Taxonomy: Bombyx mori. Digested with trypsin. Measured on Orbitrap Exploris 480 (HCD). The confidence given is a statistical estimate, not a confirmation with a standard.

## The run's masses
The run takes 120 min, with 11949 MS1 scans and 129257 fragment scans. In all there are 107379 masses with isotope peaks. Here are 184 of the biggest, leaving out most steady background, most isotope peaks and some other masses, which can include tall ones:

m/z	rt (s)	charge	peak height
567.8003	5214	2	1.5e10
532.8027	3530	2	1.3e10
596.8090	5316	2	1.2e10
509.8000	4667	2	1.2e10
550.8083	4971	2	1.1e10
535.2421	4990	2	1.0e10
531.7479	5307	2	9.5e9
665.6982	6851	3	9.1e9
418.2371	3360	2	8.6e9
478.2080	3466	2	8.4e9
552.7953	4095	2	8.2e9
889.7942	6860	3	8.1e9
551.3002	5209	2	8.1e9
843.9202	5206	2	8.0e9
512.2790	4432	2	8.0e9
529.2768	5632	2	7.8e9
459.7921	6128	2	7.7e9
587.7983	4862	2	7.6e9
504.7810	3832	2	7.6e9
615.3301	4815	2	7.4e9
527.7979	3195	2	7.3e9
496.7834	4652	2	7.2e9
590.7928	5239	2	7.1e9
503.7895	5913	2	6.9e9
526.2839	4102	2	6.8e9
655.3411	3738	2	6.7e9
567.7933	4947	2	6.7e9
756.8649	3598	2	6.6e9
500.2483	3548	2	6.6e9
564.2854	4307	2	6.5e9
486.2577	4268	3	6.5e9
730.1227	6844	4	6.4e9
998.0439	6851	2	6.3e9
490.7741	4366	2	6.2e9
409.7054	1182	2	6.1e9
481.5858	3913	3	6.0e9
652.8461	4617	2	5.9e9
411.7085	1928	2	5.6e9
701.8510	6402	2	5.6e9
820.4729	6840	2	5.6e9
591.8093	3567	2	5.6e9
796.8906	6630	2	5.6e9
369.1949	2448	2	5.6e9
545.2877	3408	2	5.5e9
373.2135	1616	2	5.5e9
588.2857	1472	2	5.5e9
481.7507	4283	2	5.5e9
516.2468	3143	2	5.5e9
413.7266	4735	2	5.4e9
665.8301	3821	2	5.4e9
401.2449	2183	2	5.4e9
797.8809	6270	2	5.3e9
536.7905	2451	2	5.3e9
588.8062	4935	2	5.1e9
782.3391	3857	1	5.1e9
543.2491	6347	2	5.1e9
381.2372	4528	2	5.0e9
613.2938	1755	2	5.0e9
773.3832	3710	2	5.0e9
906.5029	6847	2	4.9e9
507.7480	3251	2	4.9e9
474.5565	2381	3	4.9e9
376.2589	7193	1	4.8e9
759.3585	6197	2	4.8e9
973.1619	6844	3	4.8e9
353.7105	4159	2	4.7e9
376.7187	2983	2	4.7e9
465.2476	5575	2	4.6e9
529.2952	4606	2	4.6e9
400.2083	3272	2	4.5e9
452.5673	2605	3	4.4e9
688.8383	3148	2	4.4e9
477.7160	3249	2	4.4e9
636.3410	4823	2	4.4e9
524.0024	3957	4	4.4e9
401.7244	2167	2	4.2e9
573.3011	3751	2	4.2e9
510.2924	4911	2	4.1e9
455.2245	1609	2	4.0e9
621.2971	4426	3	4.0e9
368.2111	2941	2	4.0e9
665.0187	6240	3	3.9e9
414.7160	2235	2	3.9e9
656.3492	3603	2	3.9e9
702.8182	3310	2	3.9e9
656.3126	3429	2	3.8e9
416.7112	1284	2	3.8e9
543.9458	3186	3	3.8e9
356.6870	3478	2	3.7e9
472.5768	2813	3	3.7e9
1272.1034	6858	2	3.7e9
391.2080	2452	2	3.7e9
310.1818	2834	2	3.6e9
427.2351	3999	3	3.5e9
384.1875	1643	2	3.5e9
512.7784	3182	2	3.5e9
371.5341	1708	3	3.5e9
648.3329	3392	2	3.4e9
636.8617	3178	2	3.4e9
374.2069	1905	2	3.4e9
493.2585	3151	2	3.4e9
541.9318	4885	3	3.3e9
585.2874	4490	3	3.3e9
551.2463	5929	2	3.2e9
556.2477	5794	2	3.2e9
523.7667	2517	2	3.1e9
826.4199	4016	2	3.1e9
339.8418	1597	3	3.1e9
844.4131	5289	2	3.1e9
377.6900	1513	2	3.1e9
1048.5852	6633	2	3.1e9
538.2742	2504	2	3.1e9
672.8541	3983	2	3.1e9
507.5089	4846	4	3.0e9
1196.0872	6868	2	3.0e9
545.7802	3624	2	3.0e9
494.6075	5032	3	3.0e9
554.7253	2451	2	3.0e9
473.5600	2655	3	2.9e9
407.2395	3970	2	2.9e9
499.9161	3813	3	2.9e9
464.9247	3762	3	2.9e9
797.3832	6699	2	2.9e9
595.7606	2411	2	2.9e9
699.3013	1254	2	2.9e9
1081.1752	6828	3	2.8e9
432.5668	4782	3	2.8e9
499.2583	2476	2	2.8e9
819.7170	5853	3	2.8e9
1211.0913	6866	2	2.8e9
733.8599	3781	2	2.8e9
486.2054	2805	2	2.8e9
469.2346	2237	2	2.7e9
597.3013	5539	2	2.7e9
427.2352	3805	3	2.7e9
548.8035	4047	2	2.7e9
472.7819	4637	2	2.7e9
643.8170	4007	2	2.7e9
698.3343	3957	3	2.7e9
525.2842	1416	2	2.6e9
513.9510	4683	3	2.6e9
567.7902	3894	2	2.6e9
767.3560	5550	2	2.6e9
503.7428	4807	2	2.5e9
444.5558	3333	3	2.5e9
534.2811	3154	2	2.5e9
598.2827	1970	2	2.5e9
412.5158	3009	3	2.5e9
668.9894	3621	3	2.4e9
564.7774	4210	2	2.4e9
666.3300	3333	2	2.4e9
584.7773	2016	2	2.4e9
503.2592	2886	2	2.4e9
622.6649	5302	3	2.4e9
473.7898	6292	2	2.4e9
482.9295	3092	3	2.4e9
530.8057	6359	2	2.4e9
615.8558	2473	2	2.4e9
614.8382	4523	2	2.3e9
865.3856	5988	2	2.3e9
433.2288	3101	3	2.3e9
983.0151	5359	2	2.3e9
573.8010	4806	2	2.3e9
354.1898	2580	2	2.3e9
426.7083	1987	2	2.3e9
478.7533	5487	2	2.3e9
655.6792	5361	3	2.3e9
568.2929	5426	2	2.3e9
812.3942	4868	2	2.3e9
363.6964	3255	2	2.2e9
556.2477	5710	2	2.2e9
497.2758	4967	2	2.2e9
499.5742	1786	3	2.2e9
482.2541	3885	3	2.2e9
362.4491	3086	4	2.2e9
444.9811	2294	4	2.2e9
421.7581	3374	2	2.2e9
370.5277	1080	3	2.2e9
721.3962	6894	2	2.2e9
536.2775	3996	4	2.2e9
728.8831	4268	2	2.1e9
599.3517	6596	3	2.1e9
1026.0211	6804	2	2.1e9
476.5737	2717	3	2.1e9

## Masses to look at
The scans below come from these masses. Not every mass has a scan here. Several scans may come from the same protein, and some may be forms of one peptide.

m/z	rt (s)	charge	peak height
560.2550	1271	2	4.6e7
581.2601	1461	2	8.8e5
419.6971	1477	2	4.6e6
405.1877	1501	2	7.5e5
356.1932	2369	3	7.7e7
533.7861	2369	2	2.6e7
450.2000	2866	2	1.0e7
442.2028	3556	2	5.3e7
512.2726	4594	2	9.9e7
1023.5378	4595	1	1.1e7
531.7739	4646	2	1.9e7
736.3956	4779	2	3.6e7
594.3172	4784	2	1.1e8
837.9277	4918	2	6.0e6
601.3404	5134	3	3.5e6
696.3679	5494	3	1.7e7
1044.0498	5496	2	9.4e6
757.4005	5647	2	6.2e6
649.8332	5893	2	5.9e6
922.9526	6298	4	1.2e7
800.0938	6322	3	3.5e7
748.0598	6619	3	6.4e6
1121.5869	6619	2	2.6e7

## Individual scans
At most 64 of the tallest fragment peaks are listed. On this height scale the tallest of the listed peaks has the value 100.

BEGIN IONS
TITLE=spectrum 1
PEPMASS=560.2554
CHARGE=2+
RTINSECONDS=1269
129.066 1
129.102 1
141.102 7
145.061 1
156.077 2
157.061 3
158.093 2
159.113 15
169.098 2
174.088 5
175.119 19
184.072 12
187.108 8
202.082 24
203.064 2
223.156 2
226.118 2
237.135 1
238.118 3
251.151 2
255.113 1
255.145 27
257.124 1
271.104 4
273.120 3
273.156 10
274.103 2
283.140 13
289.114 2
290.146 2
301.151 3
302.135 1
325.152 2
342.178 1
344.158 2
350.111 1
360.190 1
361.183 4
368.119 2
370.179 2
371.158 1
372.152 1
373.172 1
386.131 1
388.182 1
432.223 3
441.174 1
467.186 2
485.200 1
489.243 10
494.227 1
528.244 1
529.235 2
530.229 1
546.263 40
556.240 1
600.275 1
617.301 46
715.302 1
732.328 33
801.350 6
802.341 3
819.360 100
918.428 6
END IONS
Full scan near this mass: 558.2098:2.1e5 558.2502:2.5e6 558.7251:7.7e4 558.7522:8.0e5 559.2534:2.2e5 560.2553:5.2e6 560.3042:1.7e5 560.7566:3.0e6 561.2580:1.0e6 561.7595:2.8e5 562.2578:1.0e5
What each peak is:
175.119: y1 +R
290.146: y2 +D
361.183: y3 +A
432.223: y4 +A
489.243: y5 +G
546.263: y6 +G
617.301: y7 +A
732.328: y8 +D
819.360: y9 +S
918.428: y10 +V
202.082: b3 +GGS
301.151: b4 +V
388.182: b5 +S
158.093: y1-NH3
273.120: y2-NH3
344.158: y3-NH3
529.235: y6-NH3
600.275: y7-NH3
715.302: y8-NH3
801.350: y9-H2O
494.227: y11-H2O^2+
184.072: b3-H2O
283.140: b4-H2O
485.200: b6-H2O
556.240: b7-H2O
174.088: a3
273.156: a4
360.190: a5
129.066: int(AG)
145.061: int(GS)
159.113: int(SV-CO)
169.098: int(SV-H2O)
187.108: int(SV)
203.064: int(SD)
257.124: int(AGGA)
274.103: int(SDA)
302.135: int(VSD)
373.172: int(VSDA)
Candidate: GGSVSDAGGAADR (confidence 99%)

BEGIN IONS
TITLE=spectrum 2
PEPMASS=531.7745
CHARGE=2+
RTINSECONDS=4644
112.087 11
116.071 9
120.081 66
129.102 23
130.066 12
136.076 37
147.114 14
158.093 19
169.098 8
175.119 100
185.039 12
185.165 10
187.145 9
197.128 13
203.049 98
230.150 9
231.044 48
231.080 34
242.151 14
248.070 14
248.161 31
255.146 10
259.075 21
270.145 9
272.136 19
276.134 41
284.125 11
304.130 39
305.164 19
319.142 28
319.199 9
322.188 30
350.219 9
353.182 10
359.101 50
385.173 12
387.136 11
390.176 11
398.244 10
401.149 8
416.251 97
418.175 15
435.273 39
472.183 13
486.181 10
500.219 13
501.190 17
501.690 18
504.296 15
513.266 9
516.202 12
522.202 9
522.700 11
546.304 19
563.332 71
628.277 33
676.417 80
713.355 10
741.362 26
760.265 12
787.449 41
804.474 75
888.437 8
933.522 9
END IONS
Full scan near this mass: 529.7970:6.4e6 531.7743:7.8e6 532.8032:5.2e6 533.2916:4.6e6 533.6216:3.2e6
What each peak is:
175.119: y1 +R
322.188: y2 +F
435.273: y3 +L
563.332: y4 +Q
676.417: y5 +L
804.474: y6 +Q
259.075: b2 +M[Oxidation]E[Dehydrated]
387.136: b3 +Q
500.219: b4 +L
628.277: b5 +Q
741.362: b6 +L
888.437: b7 +F
158.093: y1-NH3
305.164: y2-NH3
546.304: y4-NH3
787.449: y6-NH3
231.080: a2
242.151: int(QL)
353.182: int(E[Dehydrated]QL)
112.087: R-NH3 immonium
120.081: F immonium
Candidate: M[Oxidation]E[Dehydrated]QLQLFR (confidence 90%)

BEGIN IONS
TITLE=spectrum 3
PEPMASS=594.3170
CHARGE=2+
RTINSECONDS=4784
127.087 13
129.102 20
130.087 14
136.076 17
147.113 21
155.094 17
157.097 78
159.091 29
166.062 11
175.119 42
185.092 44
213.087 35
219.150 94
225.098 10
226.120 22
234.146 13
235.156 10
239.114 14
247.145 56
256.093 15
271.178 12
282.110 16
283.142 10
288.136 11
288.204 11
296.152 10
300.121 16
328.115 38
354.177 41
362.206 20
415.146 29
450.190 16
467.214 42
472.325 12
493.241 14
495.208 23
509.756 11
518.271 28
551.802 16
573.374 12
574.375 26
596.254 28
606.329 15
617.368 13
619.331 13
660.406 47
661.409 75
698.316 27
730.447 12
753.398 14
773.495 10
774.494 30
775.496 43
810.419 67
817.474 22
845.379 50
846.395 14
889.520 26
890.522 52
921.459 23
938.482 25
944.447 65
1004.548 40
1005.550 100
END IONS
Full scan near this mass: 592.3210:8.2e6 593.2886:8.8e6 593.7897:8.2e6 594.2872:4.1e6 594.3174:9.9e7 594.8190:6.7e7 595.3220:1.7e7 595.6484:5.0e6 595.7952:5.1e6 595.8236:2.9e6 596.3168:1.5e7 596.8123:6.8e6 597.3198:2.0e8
What each peak is:
175.119: y1 +R
288.204: y2 +L
472.325: y4 +AI
573.374: y5 +T
660.406: y6 +S
773.495: y7 +L
185.092: b2 +SP
300.121: b3 +D
415.146: b4 +D
271.178: y2-NH3
282.110: b3-H2O
157.097: a2
Candidate: SPDDLSTAILR (confidence 99%)

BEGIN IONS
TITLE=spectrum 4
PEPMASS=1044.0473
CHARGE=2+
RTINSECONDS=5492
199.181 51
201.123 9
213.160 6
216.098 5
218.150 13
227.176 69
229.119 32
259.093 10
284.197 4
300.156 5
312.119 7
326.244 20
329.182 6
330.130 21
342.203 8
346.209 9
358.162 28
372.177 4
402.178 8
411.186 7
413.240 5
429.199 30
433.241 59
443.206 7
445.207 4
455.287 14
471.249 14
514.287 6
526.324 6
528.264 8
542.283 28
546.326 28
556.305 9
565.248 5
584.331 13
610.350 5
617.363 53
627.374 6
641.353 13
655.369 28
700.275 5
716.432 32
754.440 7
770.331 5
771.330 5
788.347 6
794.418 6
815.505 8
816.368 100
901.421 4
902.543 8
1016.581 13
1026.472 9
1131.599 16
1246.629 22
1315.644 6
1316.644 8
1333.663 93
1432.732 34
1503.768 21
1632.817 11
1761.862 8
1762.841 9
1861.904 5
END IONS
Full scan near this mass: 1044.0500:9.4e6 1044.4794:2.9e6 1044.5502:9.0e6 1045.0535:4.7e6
What each peak is:
218.150: y2 +AK
346.209: y3 +Q
433.241: y4 +S
546.326: y5 +L
617.363: y6 +A
716.432: y7 +V
815.505: y8 +V
1016.581: y10 +NS
1131.599: y11 +D
1246.629: y12 +D
1333.663: y13 +S
1432.732: y14 +V
1503.768: y15 +A
1632.817: y16 +E
1761.862: y17 +E
227.176: b2 +LI
326.244: b3 +V
455.287: b4 +E
584.331: b5 +E
655.369: b6 +A
754.440: b7 +V
201.123: y2-NH3
329.182: y3-NH3
1315.644: y13-H2O
1316.644: y13-NH3
199.181: a2
627.374: a6
213.160: int(IV)
216.098: int(SQ)
229.119: int(VE)
259.093: int(EE)
284.197: int(VAL)
300.156: int(EAV)
312.119: int(EEA-H2O)
330.130: int(EEA)
342.203: int(IVE)
358.162: int(VEE)
429.199: int(VEEA)
471.249: int(IVEE)
Candidate: LIVEEAVSDDNSVVALSQAK (confidence 99%)

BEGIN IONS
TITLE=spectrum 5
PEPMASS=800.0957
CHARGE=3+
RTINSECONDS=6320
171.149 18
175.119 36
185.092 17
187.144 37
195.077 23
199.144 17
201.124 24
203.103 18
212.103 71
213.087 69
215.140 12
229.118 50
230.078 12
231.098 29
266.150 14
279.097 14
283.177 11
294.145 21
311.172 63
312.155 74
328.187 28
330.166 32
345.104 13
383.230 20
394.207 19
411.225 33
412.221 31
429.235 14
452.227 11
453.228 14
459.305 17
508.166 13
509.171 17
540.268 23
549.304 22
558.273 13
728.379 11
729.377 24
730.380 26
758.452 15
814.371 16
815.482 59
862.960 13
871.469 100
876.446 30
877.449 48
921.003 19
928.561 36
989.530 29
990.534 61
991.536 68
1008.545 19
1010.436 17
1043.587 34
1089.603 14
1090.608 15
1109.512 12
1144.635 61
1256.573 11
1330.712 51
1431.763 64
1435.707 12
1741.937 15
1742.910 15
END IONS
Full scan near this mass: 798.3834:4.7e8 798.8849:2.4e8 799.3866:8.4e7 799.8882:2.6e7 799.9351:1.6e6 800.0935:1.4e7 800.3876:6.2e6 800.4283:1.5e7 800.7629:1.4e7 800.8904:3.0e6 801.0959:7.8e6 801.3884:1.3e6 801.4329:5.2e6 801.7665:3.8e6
What each peak is:
175.119: y1 +R
459.305: y4 +GVK
758.452: y7 +GLE
815.482: y8 +G
928.561: y9 +I
1043.587: y10 +D
1144.635: y11 +T
1330.712: y12 +W
1431.763: y13 +T
1741.937: y16 +PNV
871.469: y16^2+
921.003: y17^2+ +V
231.098: b2 +ET
330.166: b3 +V
429.235: b4 +V
558.273: b5 +E
862.960: y16-NH3^2+
213.087: b2-H2O
312.155: b3-H2O
411.225: b4-H2O
540.268: b5-H2O
203.103: a2
171.149: int(VV-CO)
199.144: int(VV)
201.124: int(TV)
212.103: int(PN)
229.118: int(VE)
311.172: int(VPN)
328.187: int(VVE)
412.221: int(PNVT)
Candidate: ETVVEVPNVTWTDIGGLEGVKR (confidence 99%)

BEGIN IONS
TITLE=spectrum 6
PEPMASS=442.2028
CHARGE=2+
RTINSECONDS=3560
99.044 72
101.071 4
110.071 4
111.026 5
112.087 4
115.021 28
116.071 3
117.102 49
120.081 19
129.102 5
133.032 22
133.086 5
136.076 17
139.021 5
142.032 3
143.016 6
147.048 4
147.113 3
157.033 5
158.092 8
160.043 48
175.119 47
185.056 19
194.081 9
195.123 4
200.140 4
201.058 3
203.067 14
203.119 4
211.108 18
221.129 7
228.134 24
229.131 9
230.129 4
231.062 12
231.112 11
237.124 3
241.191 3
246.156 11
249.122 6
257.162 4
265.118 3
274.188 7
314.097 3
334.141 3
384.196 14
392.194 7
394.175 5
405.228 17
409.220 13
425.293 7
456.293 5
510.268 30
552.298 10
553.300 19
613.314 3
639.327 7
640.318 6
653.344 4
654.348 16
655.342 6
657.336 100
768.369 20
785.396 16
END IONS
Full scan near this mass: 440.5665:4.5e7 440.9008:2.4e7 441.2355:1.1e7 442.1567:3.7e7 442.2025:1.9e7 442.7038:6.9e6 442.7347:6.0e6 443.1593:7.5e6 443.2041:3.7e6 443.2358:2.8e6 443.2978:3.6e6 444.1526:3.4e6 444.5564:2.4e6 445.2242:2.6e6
What each peak is:
175.119: y1 +R
274.188: y2 +V
405.228: y3 +M
552.298: y4 +F
653.344: y5 +T
768.369: y6 +D
231.062: b2 +DD
158.092: y1-NH3
257.162: y2-NH3
314.097: b3-H2O
203.067: a2
112.087: R-NH3 immonium
120.081: F immonium
Candidate: DDTFMVR (confidence 99%)

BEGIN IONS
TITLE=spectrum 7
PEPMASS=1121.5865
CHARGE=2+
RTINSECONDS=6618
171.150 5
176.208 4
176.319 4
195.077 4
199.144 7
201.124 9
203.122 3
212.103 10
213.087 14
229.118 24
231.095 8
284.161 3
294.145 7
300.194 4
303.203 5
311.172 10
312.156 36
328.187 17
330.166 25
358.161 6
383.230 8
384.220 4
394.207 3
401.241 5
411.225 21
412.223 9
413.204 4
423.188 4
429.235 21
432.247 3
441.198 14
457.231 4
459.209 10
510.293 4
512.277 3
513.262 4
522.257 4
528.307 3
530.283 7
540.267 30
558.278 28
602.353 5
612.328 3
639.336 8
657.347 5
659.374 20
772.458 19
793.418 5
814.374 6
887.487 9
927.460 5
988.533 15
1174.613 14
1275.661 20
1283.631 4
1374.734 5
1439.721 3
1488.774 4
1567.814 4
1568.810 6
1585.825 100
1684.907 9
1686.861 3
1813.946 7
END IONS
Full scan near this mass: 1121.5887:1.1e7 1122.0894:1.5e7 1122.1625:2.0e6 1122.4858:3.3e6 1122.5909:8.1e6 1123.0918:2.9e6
Against scan 5, this peptide measures about 156.11 Da lighter. Shared peaks include that scan's b2, b3, b4 and b5. Shifted by that mass: scan 5's y4 to 303.203 (y3 here), y7 to 602.353 (y6 here), y8 to 659.374 (y7 here), y9 to 772.458 (y8 here), y10 to 887.487 (y9 here).
What each peak is:
303.203: y3 +GVK
432.247: y4 +E
602.353: y6 +GL
659.374: y7 +G
772.458: y8 +I
887.487: y9 +D
988.533: y10 +T
1174.613: y11 +W
1275.661: y12 +T
1374.734: y13 +V
1488.774: y14 +N
1585.825: y15 +P
793.418: y15^2+
1684.907: y16 +V
1813.946: y17 +E
231.095: b2 +ET
330.166: b3 +V
429.235: b4 +V
558.278: b5 +E
657.347: b6 +V
528.307: y5-NH3
1567.814: y15-H2O
1568.810: y15-NH3
213.087: b2-H2O
312.156: b3-H2O
411.225: b4-H2O
540.267: b5-H2O
639.336: b6-H2O
401.241: a4
530.283: a5
171.150: int(VV-CO)
199.144: int(VV)
201.124: int(TV)
212.103: int(PN)
229.118: int(VE)
300.194: int(TVV)
311.172: int(VPN)
328.187: int(VVE)
412.223: int(PNVT)
Candidate: ETVVEVPNVTWTDIGGLEGVK (confidence 99%)

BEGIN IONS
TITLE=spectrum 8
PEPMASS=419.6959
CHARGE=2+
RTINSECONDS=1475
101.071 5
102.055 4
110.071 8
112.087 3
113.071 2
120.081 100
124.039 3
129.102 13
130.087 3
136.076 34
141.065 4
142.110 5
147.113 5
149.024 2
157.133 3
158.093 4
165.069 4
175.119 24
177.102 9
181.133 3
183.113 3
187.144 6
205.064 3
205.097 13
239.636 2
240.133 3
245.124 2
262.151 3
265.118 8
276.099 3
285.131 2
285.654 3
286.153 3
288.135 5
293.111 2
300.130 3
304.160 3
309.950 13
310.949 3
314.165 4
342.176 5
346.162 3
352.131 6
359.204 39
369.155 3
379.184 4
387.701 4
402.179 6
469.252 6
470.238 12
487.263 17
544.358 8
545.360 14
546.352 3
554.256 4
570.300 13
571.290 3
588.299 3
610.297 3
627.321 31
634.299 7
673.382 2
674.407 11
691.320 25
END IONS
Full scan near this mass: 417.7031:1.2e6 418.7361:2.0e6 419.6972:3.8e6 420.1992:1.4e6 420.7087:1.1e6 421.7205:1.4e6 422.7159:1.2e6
What each peak is:
175.119: y1 +R
262.151: y2 +S
359.204: y3 +P
487.263: y4 +Q
634.299: y5 +M[Oxidation]
691.320: y6 +G
346.162: y6^2+
205.097: b2 +FG
352.131: b3 +M[Oxidation]
158.093: y1-NH3
245.124: y2-NH3
342.176: y3-NH3
469.252: y4-H2O
470.238: y4-NH3
570.300: y5-CH4SO
627.321: y6-CH4SO
314.165: y6-CH4SO^2+
288.135: b3-CH4SO
177.102: a2
387.701: prec-CH4SO^2+
205.064: int(GM[Oxidation])
276.099: int(M[Oxidation]Q)
101.071: Q immonium
112.087: R-NH3 immonium
120.081: F immonium
Candidate: FGM[Oxidation]QPSR (confidence 99%)

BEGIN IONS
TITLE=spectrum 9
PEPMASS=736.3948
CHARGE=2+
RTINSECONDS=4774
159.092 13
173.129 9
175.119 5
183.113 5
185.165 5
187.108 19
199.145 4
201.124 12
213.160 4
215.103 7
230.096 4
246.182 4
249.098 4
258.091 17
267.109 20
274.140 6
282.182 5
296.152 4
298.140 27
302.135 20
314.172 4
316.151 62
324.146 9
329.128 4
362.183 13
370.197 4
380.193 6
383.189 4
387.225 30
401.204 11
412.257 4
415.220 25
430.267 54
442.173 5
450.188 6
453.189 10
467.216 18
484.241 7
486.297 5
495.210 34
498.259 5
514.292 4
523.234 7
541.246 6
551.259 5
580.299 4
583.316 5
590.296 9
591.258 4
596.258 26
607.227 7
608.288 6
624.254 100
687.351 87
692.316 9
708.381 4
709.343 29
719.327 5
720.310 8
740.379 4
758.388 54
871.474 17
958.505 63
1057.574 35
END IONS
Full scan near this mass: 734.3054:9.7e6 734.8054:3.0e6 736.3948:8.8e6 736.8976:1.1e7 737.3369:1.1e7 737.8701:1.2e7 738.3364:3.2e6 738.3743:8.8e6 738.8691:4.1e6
What each peak is:
246.182: y2 +VK
430.267: y4 +PS
590.296: y5 +C[Carbamidomethyl]
687.351: y6 +P
758.388: y7 +A
871.474: y8 +I
958.505: y9 +S
1057.574: y10 +V
201.124: b2 +LS
316.151: b3 +D
415.220: b4 +V
514.292: b5 +V
412.257: y4-H2O
740.379: y7-H2O
183.113: b2-H2O
298.140: b3-H2O
173.129: a2
387.225: a4
486.297: a5
187.108: int(VS)
199.145: int(VV)
215.103: int(DV)
230.096: int(PC[Carbamidomethyl]-CO)
258.091: int(PC[Carbamidomethyl])
282.182: int(IAP)
302.135: int(SDV)
314.172: int(DVV)
329.128: int(APC[Carbamidomethyl])
401.204: int(SDVV)
442.173: int(PC[Carbamidomethyl]PS)
541.246: int(PC[Carbamidomethyl]PSV)
Candidate: LSDVVSIAPC[Carbamidomethyl]PSVK (confidence 99%)

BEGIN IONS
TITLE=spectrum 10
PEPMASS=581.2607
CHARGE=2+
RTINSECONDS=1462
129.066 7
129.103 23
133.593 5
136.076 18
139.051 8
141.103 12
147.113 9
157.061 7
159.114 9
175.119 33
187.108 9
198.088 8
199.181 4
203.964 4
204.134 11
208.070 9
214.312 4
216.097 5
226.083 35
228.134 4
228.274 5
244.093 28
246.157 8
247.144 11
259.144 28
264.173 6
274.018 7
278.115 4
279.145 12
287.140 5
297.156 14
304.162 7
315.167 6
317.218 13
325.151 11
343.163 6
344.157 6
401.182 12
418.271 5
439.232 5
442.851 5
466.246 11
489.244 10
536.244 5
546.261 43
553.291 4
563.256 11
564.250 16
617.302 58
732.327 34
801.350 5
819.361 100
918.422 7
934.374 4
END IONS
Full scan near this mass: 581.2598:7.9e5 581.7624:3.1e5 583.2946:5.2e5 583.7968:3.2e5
Relative to scan 1, the neutral mass is about 42.01 Da heavier. The peaks in common include scan 1's y1, y5, y6, y7, y8, y9 and y10. Moved by the same mass: that scan's b3 to 244.093, b4 to 343.163.
What each peak is:
175.119: y1 +R
489.244: y5
546.261: y6 +G
617.302: y7 +A
732.327: y8 +D
819.361: y9 +S
918.422: y10 +V
157.061: b2 +[Acetyl]-GG
244.093: b3 +S
343.163: b4 +V
344.157: y3-NH3
401.182: y9-H2O^2+
139.051: b2-H2O
226.083: b3-H2O
325.151: b4-H2O
129.066: a2
216.097: a3
315.167: a4
159.114: int(SV-CO)
187.108: int(SV)
Candidate: [Acetyl]-GGSVSDAGGAADR (confidence 85%); another sequence or form (confidence 15%)

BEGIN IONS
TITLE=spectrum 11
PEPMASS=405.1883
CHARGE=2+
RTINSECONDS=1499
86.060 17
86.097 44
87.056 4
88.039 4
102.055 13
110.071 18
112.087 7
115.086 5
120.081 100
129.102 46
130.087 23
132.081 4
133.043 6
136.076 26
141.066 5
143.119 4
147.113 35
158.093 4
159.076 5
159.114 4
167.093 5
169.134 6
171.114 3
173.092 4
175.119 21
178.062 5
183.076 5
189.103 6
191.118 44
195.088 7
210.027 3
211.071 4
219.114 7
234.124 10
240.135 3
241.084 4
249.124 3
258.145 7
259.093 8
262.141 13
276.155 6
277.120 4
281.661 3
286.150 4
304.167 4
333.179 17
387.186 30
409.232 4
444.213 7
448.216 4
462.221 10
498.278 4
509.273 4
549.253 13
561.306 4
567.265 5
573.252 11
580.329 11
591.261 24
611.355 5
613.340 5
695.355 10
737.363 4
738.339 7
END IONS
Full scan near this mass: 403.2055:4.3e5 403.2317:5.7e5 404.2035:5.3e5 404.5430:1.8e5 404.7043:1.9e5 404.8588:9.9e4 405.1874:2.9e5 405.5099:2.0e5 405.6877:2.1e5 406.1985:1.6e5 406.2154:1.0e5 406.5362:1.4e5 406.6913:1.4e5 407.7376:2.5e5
What each peak is:
147.113: y1 +K
262.141: y2 +D
333.179: y3 +A
462.221: y4 +E
591.261: y5 +E
738.339: y6 +F
219.114: b2 +AF
129.102: y1-H2O
130.087: y1-NH3
444.213: y4-H2O
573.252: y5-H2O
191.118: a2
241.084: int(EE-H2O)
249.124: int(FE-CO)
259.093: int(EE)
277.120: int(FE)
88.039: D immonium
102.055: E immonium
120.081: F immonium
Candidate: AFEEADK (confidence 99%)

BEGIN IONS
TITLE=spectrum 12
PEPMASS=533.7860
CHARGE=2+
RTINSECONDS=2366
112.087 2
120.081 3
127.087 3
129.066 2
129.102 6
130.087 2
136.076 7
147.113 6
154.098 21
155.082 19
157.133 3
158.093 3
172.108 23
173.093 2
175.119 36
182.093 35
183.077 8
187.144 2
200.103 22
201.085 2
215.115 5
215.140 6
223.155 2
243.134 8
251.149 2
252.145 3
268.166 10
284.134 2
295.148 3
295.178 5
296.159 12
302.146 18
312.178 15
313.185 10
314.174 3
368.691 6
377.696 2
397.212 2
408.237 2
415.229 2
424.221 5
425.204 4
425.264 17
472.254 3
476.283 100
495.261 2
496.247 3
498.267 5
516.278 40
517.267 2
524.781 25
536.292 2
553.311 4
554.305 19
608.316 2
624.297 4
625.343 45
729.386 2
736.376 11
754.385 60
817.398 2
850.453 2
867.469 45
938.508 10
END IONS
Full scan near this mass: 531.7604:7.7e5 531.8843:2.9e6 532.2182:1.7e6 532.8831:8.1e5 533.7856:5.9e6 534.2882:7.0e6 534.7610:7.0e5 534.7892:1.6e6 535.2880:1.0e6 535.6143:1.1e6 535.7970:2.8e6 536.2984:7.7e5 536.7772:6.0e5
What each peak is:
175.119: y1 +R
312.178: y2 +H
425.264: y3 +I
554.305: y4 +E
625.343: y5 +A
754.385: y6 +E
377.696: y6^2+
867.469: y7 +I
938.508: y8 +A
200.103: b2 +QA
313.185: b3 +I
158.093: y1-NH3
295.148: y2-NH3
408.237: y3-NH3
536.292: y4-H2O
608.316: y5-NH3
736.376: y6-H2O
368.691: y6-H2O^2+
182.093: b2-H2O
183.077: b2-NH3
295.178: b3-H2O
296.159: b3-NH3
424.221: b4-H2O
425.204: b4-NH3
495.261: b5-H2O
624.297: b6-H2O
172.108: a2
524.781: prec-H2O^2+
215.140: int(IE-CO)
223.155: int(IH-CO)
243.134: int(IE)
251.149: int(IH)
314.174: int(AIE)
112.087: R-NH3 immonium
Candidate: QAIEAEIHR (confidence 99%)

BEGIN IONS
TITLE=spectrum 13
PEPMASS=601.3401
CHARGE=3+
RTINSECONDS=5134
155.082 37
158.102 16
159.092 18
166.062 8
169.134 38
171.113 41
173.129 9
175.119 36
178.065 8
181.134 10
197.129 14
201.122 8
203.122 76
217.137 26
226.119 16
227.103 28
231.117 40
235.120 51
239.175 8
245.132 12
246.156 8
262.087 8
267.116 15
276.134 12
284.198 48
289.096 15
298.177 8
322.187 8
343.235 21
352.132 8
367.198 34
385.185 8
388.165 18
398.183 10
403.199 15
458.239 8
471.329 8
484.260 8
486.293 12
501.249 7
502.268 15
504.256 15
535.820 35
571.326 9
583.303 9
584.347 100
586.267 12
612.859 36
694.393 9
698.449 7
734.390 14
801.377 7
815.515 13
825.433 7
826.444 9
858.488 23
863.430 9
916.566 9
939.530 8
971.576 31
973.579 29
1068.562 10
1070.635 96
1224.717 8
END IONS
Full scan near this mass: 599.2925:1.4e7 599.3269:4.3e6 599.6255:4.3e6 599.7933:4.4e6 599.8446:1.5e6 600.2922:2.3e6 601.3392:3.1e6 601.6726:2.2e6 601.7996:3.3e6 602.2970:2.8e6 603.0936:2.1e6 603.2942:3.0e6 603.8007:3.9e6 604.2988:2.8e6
What each peak is:
175.119: y1 +R
246.156: y2 +A
815.515: y7
916.566: y8 +T
973.579: y9 +G
1070.635: y10 +P
535.820: y10^2+
584.347: y11^2+ +P
1224.717: y12 +G
612.859: y12^2+
694.393: y13^2+ +Y
171.113: b2 +GI
284.198: b3 +L
352.132: int(MYG)
Candidate: GILMYGPPGTGK[Carbamidomethyl]TLIAR (confidence 70%); another sequence or form (confidence 30%)

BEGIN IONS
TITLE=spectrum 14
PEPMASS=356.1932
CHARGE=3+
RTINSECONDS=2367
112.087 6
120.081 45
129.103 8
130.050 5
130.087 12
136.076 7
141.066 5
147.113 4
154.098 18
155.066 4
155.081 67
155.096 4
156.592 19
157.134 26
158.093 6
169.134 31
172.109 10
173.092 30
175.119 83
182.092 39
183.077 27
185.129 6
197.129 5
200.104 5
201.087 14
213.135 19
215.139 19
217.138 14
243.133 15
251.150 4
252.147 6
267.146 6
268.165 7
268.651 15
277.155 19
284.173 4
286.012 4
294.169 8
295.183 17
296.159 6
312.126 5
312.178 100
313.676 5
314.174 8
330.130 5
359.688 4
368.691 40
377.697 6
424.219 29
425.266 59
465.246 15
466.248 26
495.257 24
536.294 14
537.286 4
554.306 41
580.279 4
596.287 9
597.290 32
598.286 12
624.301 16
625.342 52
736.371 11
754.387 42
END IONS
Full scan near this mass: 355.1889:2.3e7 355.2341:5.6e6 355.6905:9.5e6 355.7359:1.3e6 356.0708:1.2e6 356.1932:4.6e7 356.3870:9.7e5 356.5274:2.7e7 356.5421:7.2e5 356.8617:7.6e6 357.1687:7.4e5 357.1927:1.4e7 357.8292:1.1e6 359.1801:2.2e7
Same neutral mass as scan 12, in a different charge state and at about the same time. Shared peaks include that scan's b2, y1, y2, y3, y4, y5, y6 and y6^2+.
What each peak is:
175.119: y1 +R
312.178: y2 +H
156.592: y2^2+
425.266: y3 +I
213.135: y3^2+
554.306: y4 +E
625.342: y5 +A
754.387: y6 +E
377.697: y6^2+
200.104: b2 +QA
158.093: y1-NH3
294.169: y2-H2O
536.294: y4-H2O
268.651: y4-H2O^2+
736.371: y6-H2O
368.691: y6-H2O^2+
182.092: b2-H2O
183.077: b2-NH3
296.159: b3-NH3
424.219: b4-H2O
495.257: b5-H2O
624.301: b6-H2O
172.109: a2
157.134: int(AI-CO)
173.092: int(EA-CO)
185.129: int(AI)
201.087: int(EA)
215.139: int(IE-CO)
243.133: int(IE)
251.150: int(IH)
314.174: int(AIE)
330.130: int(EAE)
112.087: R-NH3 immonium
Candidate: QAIEAEIHR (confidence 99%)

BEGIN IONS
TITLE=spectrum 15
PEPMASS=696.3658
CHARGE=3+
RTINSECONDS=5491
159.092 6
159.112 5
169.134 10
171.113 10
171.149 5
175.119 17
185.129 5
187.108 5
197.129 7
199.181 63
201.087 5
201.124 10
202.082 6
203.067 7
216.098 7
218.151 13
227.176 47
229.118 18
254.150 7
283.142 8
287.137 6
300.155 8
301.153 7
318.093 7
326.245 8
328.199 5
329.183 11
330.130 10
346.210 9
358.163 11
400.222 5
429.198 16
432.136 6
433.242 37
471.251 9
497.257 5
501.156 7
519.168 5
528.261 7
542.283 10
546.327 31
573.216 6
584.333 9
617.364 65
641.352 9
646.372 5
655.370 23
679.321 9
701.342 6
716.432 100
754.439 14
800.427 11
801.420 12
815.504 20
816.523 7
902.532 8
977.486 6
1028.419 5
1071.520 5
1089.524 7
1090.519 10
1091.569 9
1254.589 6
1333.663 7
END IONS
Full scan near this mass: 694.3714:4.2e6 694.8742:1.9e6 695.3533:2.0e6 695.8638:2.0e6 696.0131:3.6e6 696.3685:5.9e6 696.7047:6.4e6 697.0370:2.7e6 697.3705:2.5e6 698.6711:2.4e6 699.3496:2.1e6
Same neutral mass as scan 4, at another charge and at about the same time. Shared peaks include that scan's y2, y3, y4, y5, y6, y7, y8 and y13.
What each peak is:
218.151: y2 +AK
346.210: y3 +Q
433.242: y4 +S
546.327: y5 +L
617.364: y6 +A
716.432: y7 +V
815.504: y8 +V
902.532: y9 +S
1333.663: y13
227.176: b2 +LI
326.245: b3 +V
584.333: b5 +EE
655.370: b6 +A
754.439: b7 +V
1071.520: b10 +SDD
201.124: y2-NH3
328.199: y3-H2O
329.183: y3-NH3
1254.589: b12-H2O
199.181: a2
159.112: int(VS-CO)
171.113: int(AV)
185.129: int(AL)
187.108: int(VS)
201.087: int(EA)
202.082: int(NS)
203.067: int(SD)
216.098: int(SQ)
229.118: int(VE)
283.142: int(NSV-H2O)
287.137: int(SQA)
300.155: int(EAV)
301.153: int(NSV)
318.093: int(SDD)
330.130: int(EEA)
358.163: int(VEE)
400.222: int(NSVV)
429.198: int(VEEA)
432.136: int(SDDN)
Candidate: LIVEEAVSDDNSVVALSQAK (confidence 99%)

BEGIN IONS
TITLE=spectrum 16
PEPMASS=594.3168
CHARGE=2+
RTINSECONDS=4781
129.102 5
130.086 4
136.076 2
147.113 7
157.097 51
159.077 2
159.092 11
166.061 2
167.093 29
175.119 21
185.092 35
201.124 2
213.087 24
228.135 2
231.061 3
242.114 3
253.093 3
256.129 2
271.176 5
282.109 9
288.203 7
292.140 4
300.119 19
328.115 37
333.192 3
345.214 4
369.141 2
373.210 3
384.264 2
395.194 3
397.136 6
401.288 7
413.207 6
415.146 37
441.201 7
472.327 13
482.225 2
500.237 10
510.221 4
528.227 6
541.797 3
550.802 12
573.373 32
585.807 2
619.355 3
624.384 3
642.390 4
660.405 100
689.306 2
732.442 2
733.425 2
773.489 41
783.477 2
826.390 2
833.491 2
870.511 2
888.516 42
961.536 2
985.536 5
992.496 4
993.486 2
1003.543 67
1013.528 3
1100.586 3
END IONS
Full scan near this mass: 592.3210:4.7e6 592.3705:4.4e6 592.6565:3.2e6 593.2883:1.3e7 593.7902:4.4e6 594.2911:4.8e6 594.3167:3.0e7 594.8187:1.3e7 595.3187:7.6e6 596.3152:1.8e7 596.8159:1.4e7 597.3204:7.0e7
The same precursor as scan 3 and at about the same time. Recurring here: scan 3's b3, b4, y1, y2, y4, y5, y6 and y7.
What each peak is:
175.119: y1 +R
288.203: y2 +L
401.288: y3 +I
472.327: y4 +A
573.373: y5 +T
660.405: y6 +S
773.489: y7 +L
888.516: y8 +D
1003.543: y9 +D
550.802: y10^2+ +P
185.092: b2 +SP
300.119: b3 +D
415.146: b4 +D
528.227: b5 +L
271.176: y2-NH3
384.264: y3-NH3
642.390: y6-H2O
870.511: y8-H2O
985.536: y9-H2O
541.797: y10-H2O^2+
282.109: b3-H2O
397.136: b4-H2O
510.221: b5-H2O
157.097: a2
500.237: a5
585.807: prec-NH3^2+
201.124: int(LS)
213.087: int(PD)
231.061: int(DD)
328.115: int(PDD)
373.210: int(LSTA)
441.201: int(PDDL)
Candidate: SPDDLSTAILR (confidence 99%)

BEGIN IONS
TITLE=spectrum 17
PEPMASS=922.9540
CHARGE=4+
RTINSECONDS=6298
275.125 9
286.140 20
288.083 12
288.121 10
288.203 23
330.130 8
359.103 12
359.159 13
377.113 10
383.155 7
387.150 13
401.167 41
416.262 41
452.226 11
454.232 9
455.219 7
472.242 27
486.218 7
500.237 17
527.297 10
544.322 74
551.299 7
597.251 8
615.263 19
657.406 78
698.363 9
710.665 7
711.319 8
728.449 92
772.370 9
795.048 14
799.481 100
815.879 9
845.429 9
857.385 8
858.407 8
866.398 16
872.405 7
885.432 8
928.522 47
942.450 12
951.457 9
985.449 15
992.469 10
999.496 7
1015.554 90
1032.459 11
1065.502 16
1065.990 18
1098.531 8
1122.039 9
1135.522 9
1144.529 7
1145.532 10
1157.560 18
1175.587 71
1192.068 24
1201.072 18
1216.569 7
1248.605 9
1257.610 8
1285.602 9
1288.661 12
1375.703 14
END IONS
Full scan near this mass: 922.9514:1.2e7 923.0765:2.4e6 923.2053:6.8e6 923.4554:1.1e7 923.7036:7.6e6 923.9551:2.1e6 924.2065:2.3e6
What each peak is:
288.203: y2 +IR
416.262: y3 +Q
544.322: y4 +Q
657.406: y5 +L
728.449: y6 +A
799.481: y7 +A
928.522: y8 +E
1015.554: y9 +S
1175.587: y10 +C[Carbamidomethyl]
1288.661: y11 +L
1375.703: y12 +S
286.140: b3 +LGD
401.167: b4 +D
500.237: b5 +V
615.263: b6 +D
857.385: b8 +LE
985.449: b9 +Q
1098.531: b10 +I
1065.502: b21^2+
710.665: b21^3+
1122.039: b22^2+ +L
1157.560: b23^2+ +A
1201.072: b24^2+ +S
1257.610: b25^2+ +L
527.297: y4-NH3
383.155: b4-H2O
597.251: b6-H2O
1192.068: b24-H2O^2+
1248.605: b25-H2O^2+
472.242: a5
288.083: int(GDD)
288.121: int(AES)
330.130: int(DDV)
359.103: int(C[Carbamidomethyl]SE-H2O)
359.159: int(AAES)
377.113: int(C[Carbamidomethyl]SE)
387.150: int(GDDV)
486.218: int(DLEQ)
Candidate: LGDDVDLEQIAAESHGHVGADLASLC[Carbamidomethyl]SEAALQQIR (confidence 99%)

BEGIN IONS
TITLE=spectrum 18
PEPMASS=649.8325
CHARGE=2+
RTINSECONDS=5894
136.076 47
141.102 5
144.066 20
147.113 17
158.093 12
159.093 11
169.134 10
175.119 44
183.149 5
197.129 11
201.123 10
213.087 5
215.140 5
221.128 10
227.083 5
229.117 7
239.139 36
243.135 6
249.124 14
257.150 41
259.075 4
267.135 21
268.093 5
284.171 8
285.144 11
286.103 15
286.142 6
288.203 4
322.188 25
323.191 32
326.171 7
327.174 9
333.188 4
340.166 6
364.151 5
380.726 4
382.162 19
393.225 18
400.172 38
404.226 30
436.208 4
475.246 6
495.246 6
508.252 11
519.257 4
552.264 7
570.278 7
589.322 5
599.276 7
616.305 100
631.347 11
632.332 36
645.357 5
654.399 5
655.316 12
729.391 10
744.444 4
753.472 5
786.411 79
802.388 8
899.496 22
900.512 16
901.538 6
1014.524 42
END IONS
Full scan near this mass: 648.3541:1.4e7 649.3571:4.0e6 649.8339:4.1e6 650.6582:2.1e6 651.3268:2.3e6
What each peak is:
175.119: y1 +R
333.188: y3 +TG
404.226: y4 +A
519.257: y5 +D
616.305: y6 +P
729.391: y7 +I
786.411: y8 +G
899.496: y9 +I
1014.524: y10 +D
285.144: b2 +[Acetyl]-EI
400.172: b3 +D
570.278: b5 +IG
158.093: y1-NH3
599.276: y6-NH3
267.135: b2-H2O
382.162: b3-H2O
495.246: b4-H2O
552.264: b5-H2O
144.066: a1
257.150: a2
201.123: int(ID-CO)
213.087: int(PD)
229.117: int(ID)
286.142: int(DIG)
326.171: int(IPD)
Candidate: [Acetyl]-EIDIGIPDATGR (confidence 45%); another sequence or form (confidence 55%)

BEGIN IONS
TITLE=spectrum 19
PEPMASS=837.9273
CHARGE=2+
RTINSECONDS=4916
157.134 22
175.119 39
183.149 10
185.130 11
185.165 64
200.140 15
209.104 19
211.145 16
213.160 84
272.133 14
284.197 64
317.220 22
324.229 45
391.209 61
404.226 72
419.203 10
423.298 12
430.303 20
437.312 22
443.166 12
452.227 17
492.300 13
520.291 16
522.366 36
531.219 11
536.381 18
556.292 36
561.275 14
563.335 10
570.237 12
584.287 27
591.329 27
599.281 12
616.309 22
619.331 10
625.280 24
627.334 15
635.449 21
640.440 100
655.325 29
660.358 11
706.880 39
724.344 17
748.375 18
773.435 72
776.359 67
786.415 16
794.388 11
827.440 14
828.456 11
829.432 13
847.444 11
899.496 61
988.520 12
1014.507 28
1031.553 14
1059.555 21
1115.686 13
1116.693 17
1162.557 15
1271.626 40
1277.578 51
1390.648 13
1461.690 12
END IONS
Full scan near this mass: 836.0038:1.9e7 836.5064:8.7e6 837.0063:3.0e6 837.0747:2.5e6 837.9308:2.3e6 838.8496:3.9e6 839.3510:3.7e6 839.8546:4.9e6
What each peak is:
175.119: y1 +R
404.226: y4 +ATG
616.309: y6 +PD
786.415: y8 +GI
899.496: y9 +I
706.880: y13^2+
419.203: b3 +FDR
776.359: b6 +EID
1059.555: b9 +IGI
1271.626: b11 +PD
599.281: y6-NH3
531.219: b4-NH3
391.209: a3
1031.553: a9
284.197: int(IGI)
Candidate: FDREIDIGIPDATGR (confidence 99%)

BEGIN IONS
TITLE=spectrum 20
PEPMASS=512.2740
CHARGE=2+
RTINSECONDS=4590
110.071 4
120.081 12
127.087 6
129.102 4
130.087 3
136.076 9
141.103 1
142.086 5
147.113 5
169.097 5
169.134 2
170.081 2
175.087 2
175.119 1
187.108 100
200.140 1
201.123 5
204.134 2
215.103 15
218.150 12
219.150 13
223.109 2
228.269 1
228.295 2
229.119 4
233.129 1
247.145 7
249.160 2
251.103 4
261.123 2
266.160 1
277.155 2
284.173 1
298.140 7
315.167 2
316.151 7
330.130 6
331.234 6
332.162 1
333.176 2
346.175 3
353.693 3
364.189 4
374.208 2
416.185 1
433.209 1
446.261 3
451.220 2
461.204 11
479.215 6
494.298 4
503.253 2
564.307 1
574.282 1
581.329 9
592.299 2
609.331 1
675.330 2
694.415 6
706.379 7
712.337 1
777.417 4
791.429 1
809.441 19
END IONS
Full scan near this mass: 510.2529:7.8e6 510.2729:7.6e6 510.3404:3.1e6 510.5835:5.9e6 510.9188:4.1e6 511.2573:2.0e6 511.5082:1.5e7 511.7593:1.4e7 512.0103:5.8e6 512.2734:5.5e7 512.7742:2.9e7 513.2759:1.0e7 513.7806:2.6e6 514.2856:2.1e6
What each peak is:
147.113: y1 +K
218.150: y2 +A
331.234: y3 +I
494.298: y4 +Y
581.329: y5 +S
694.415: y6 +L
809.441: y7 +D
215.103: b2 +DV
330.130: b3 +D
129.102: y1-H2O
130.087: y1-NH3
200.140: y2-H2O
201.123: y2-NH3
564.307: y5-NH3
791.429: y7-H2O
187.108: a2
223.109: int(SY-CO)
229.119: int(DL)
249.160: int(YI-CO)
251.103: int(SY)
277.155: int(YI)
298.140: int(DLS-H2O)
316.151: int(DLS)
346.175: int(LSY-H2O)
364.189: int(LSY)
479.215: int(DLSY)
136.076: Y immonium
Candidate: DVDLSYIAK (confidence 99%)
Apparently also in the isolation window: VFAPYLEGK (2+), giving y2 204.134, b2 247.145, y3 333.176, y4 446.261, y6 706.379, y7 777.417

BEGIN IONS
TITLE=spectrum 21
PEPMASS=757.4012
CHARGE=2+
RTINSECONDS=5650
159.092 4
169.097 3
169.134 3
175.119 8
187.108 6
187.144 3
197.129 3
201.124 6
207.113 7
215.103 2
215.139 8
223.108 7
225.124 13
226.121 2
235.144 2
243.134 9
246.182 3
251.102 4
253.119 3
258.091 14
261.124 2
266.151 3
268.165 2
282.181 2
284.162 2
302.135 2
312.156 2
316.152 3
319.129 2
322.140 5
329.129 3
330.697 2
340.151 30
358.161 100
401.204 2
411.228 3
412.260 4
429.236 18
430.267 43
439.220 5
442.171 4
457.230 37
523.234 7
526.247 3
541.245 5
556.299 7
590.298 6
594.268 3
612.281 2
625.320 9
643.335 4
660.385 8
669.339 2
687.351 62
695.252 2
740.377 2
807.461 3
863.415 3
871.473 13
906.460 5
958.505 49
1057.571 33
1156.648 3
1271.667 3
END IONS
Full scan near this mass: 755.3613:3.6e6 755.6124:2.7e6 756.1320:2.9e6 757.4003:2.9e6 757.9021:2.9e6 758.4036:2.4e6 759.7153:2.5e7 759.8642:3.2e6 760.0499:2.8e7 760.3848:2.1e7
Compared with scan 9, the neutral mass is about 42.01 Da heavier. Shared peaks include scan 9's y2, y4, y5, y6, y8, y9 and y10. Moved by the same mass: scan 9's b2 to 243.134, b3 to 358.161, b4 to 457.230, b5 to 556.299.
What each peak is:
246.182: y2 +VK
430.267: y4 +PS
590.298: y5 +C[Carbamidomethyl]
687.351: y6 +P
871.473: y8 +IA
958.505: y9 +S
1057.571: y10 +V
1156.648: y11 +V
1271.667: y12 +D
243.134: b2 +[Acetyl]-LS
358.161: b3 +D
457.230: b4 +V
556.299: b5 +V
643.335: b6 +S
412.260: y4-H2O
669.339: y6-H2O
740.377: y7-H2O
225.124: b2-H2O
340.151: b3-H2O
439.220: b4-H2O
625.320: b6-H2O
215.139: a2
429.236: a4
169.097: int(AP)
187.108: int(VS)
201.124: int(SI)
215.103: int(DV)
258.091: int(PC[Carbamidomethyl])
266.151: int(PSV-H2O)
282.181: int(IAP)
284.162: int(PSV)
302.135: int(SDV)
329.129: int(APC[Carbamidomethyl])
401.204: int(SDVV)
541.245: int(PC[Carbamidomethyl]PSV)
Candidate: [Acetyl]-LSDVVSIAPC[Carbamidomethyl]PSVK (confidence 90%)

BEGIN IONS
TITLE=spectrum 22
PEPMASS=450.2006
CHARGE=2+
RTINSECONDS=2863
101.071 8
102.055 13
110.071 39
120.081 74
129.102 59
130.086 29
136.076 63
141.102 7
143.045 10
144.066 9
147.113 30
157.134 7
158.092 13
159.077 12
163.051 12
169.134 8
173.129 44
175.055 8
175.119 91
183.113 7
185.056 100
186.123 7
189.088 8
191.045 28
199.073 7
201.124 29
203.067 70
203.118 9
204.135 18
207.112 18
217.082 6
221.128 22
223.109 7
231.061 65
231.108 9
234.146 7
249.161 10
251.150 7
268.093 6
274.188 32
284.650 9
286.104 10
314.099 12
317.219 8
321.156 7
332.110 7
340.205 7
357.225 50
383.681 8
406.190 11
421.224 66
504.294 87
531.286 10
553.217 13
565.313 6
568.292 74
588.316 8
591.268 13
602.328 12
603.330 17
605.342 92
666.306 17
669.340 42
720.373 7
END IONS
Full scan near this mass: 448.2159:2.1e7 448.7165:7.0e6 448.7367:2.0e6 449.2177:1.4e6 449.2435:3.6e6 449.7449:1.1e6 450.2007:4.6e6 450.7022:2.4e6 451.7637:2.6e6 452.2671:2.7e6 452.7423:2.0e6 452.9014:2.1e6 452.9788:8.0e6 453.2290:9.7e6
Against scan 6, this peptide measures about 16.00 Da heavier. Shared peaks include scan 6's b2, y1 and y2. Moved by the same mass: scan 6's y3 to 421.224, y4 to 568.292, y5 to 669.340.
What each peak is:
175.119: y1 +R
274.188: y2 +V
421.224: y3 +M[Oxidation]
568.292: y4 +F
284.650: y4^2+
669.340: y5 +T
231.061: b2 +DD
332.110: b3 +T
158.092: y1-NH3
357.225: y3-CH4SO
504.294: y4-CH4SO
605.342: y5-CH4SO
720.373: y6-CH4SO
383.681: y6-H2O^2+
314.099: b3-H2O
203.067: a2
120.081: F immonium
Candidate: DDTFM[Oxidation]VR (confidence 99%)

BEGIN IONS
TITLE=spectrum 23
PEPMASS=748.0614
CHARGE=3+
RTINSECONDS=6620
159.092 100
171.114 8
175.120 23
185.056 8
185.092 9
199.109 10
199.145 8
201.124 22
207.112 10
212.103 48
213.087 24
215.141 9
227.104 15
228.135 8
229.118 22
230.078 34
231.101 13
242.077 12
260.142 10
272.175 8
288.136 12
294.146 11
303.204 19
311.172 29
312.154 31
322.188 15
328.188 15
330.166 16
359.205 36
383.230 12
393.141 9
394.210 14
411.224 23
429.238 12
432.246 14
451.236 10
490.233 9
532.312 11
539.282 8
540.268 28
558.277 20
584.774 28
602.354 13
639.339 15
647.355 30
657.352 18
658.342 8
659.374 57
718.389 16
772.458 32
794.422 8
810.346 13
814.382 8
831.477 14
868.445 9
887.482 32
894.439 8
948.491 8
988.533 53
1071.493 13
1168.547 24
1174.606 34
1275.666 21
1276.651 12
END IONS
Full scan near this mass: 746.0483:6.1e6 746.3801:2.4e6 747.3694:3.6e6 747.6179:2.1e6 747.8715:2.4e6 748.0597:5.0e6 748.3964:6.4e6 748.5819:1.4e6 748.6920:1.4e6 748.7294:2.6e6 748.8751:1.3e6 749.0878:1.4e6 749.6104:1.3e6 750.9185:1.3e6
Same neutral mass as scan 7, in a different charge state and at about the same time. Recurring here: scan 7's y4, y6, y7, y8, y9, y10, y11 and y12.
What each peak is:
303.204: y3 +GVK
432.246: y4 +E
602.354: y6 +GL
659.374: y7 +G
772.458: y8 +I
887.482: y9 +D
988.533: y10 +T
1174.606: y11 +W
1275.666: y12 +T
231.101: b2 +ET
330.166: b3 +V
429.238: b4 +V
558.277: b5 +E
657.352: b6 +V
868.445: b8 +PN
948.491: y18-NH3^2+
213.087: b2-H2O
312.154: b3-H2O
411.224: b4-H2O
540.268: b5-H2O
639.339: b6-H2O
171.114: int(IG)
199.145: int(VV)
201.124: int(TV)
212.103: int(PN)
228.135: int(IGG)
229.118: int(VE)
260.142: int(TW-CO)
288.136: int(TW)
311.172: int(VPN)
328.188: int(VVE)
159.092: W immonium
Candidate: ETVVEVPNVTWTDIGGLEGVK (confidence 99%)

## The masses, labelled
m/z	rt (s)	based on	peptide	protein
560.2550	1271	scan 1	GGSVSDAGGAADR	ter94
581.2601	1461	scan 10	[Acetyl]-GGSVSDAGGAADR	ter94
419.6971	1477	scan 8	FGM[Oxidation]QPSR	ter94
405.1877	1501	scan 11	AFEEADK	ter94
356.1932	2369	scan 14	QAIEAEIHR	ter94
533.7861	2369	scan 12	QAIEAEIHR	ter94
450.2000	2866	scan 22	DDTFM[Oxidation]VR	ter94
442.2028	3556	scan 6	DDTFMVR	ter94
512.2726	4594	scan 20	DVDLSYIAK	ter94
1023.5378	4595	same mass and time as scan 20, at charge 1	DVDLSYIAK	ter94
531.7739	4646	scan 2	M[Oxidation]E[Dehydrated]QLQLFR	ter94
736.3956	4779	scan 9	LSDVVSIAPC[Carbamidomethyl]PSVK	ter94
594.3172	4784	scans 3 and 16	SPDDLSTAILR	ter94
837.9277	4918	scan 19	FDREIDIGIPDATGR	ter94
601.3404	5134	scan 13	GILMYGPPGTGK[Carbamidomethyl]TLIAR (uncertain)	ter94, if the peptide is right
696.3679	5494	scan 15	LIVEEAVSDDNSVVALSQAK	ter94
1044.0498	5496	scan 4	LIVEEAVSDDNSVVALSQAK	ter94
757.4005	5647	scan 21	[Acetyl]-LSDVVSIAPC[Carbamidomethyl]PSVK	ter94
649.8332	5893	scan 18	[Acetyl]-EIDIGIPDATGR (only a guess)	ter94, if the peptide is right
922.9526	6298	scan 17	LGDDVDLEQIAAESHGHVGADLASLC[Carbamidomethyl]SEAALQQIR	ter94
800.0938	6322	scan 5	ETVVEVPNVTWTDIGGLEGVKR	ter94
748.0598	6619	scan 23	ETVVEVPNVTWTDIGGLEGVK	ter94
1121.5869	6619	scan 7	ETVVEVPNVTWTDIGGLEGVK	ter94

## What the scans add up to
- Scans 1, 2, 3, 4, 5, 6, 7, 8, 9, 10, 11, 12, 14, 15, 16, 17, 19, 20, 21, 22 and 23: 14 peptides of vesicle-fusing ATPase (ter94, Q2V0H5). These scans cover residues 6-16, 24-51, 94-107, 147-153, 287-293, 361-375, 388-422, 464-485, 504-510, 585-597, 667-675 and 699-707 of its 805 residues. Scans 13 and 18 may belong here too.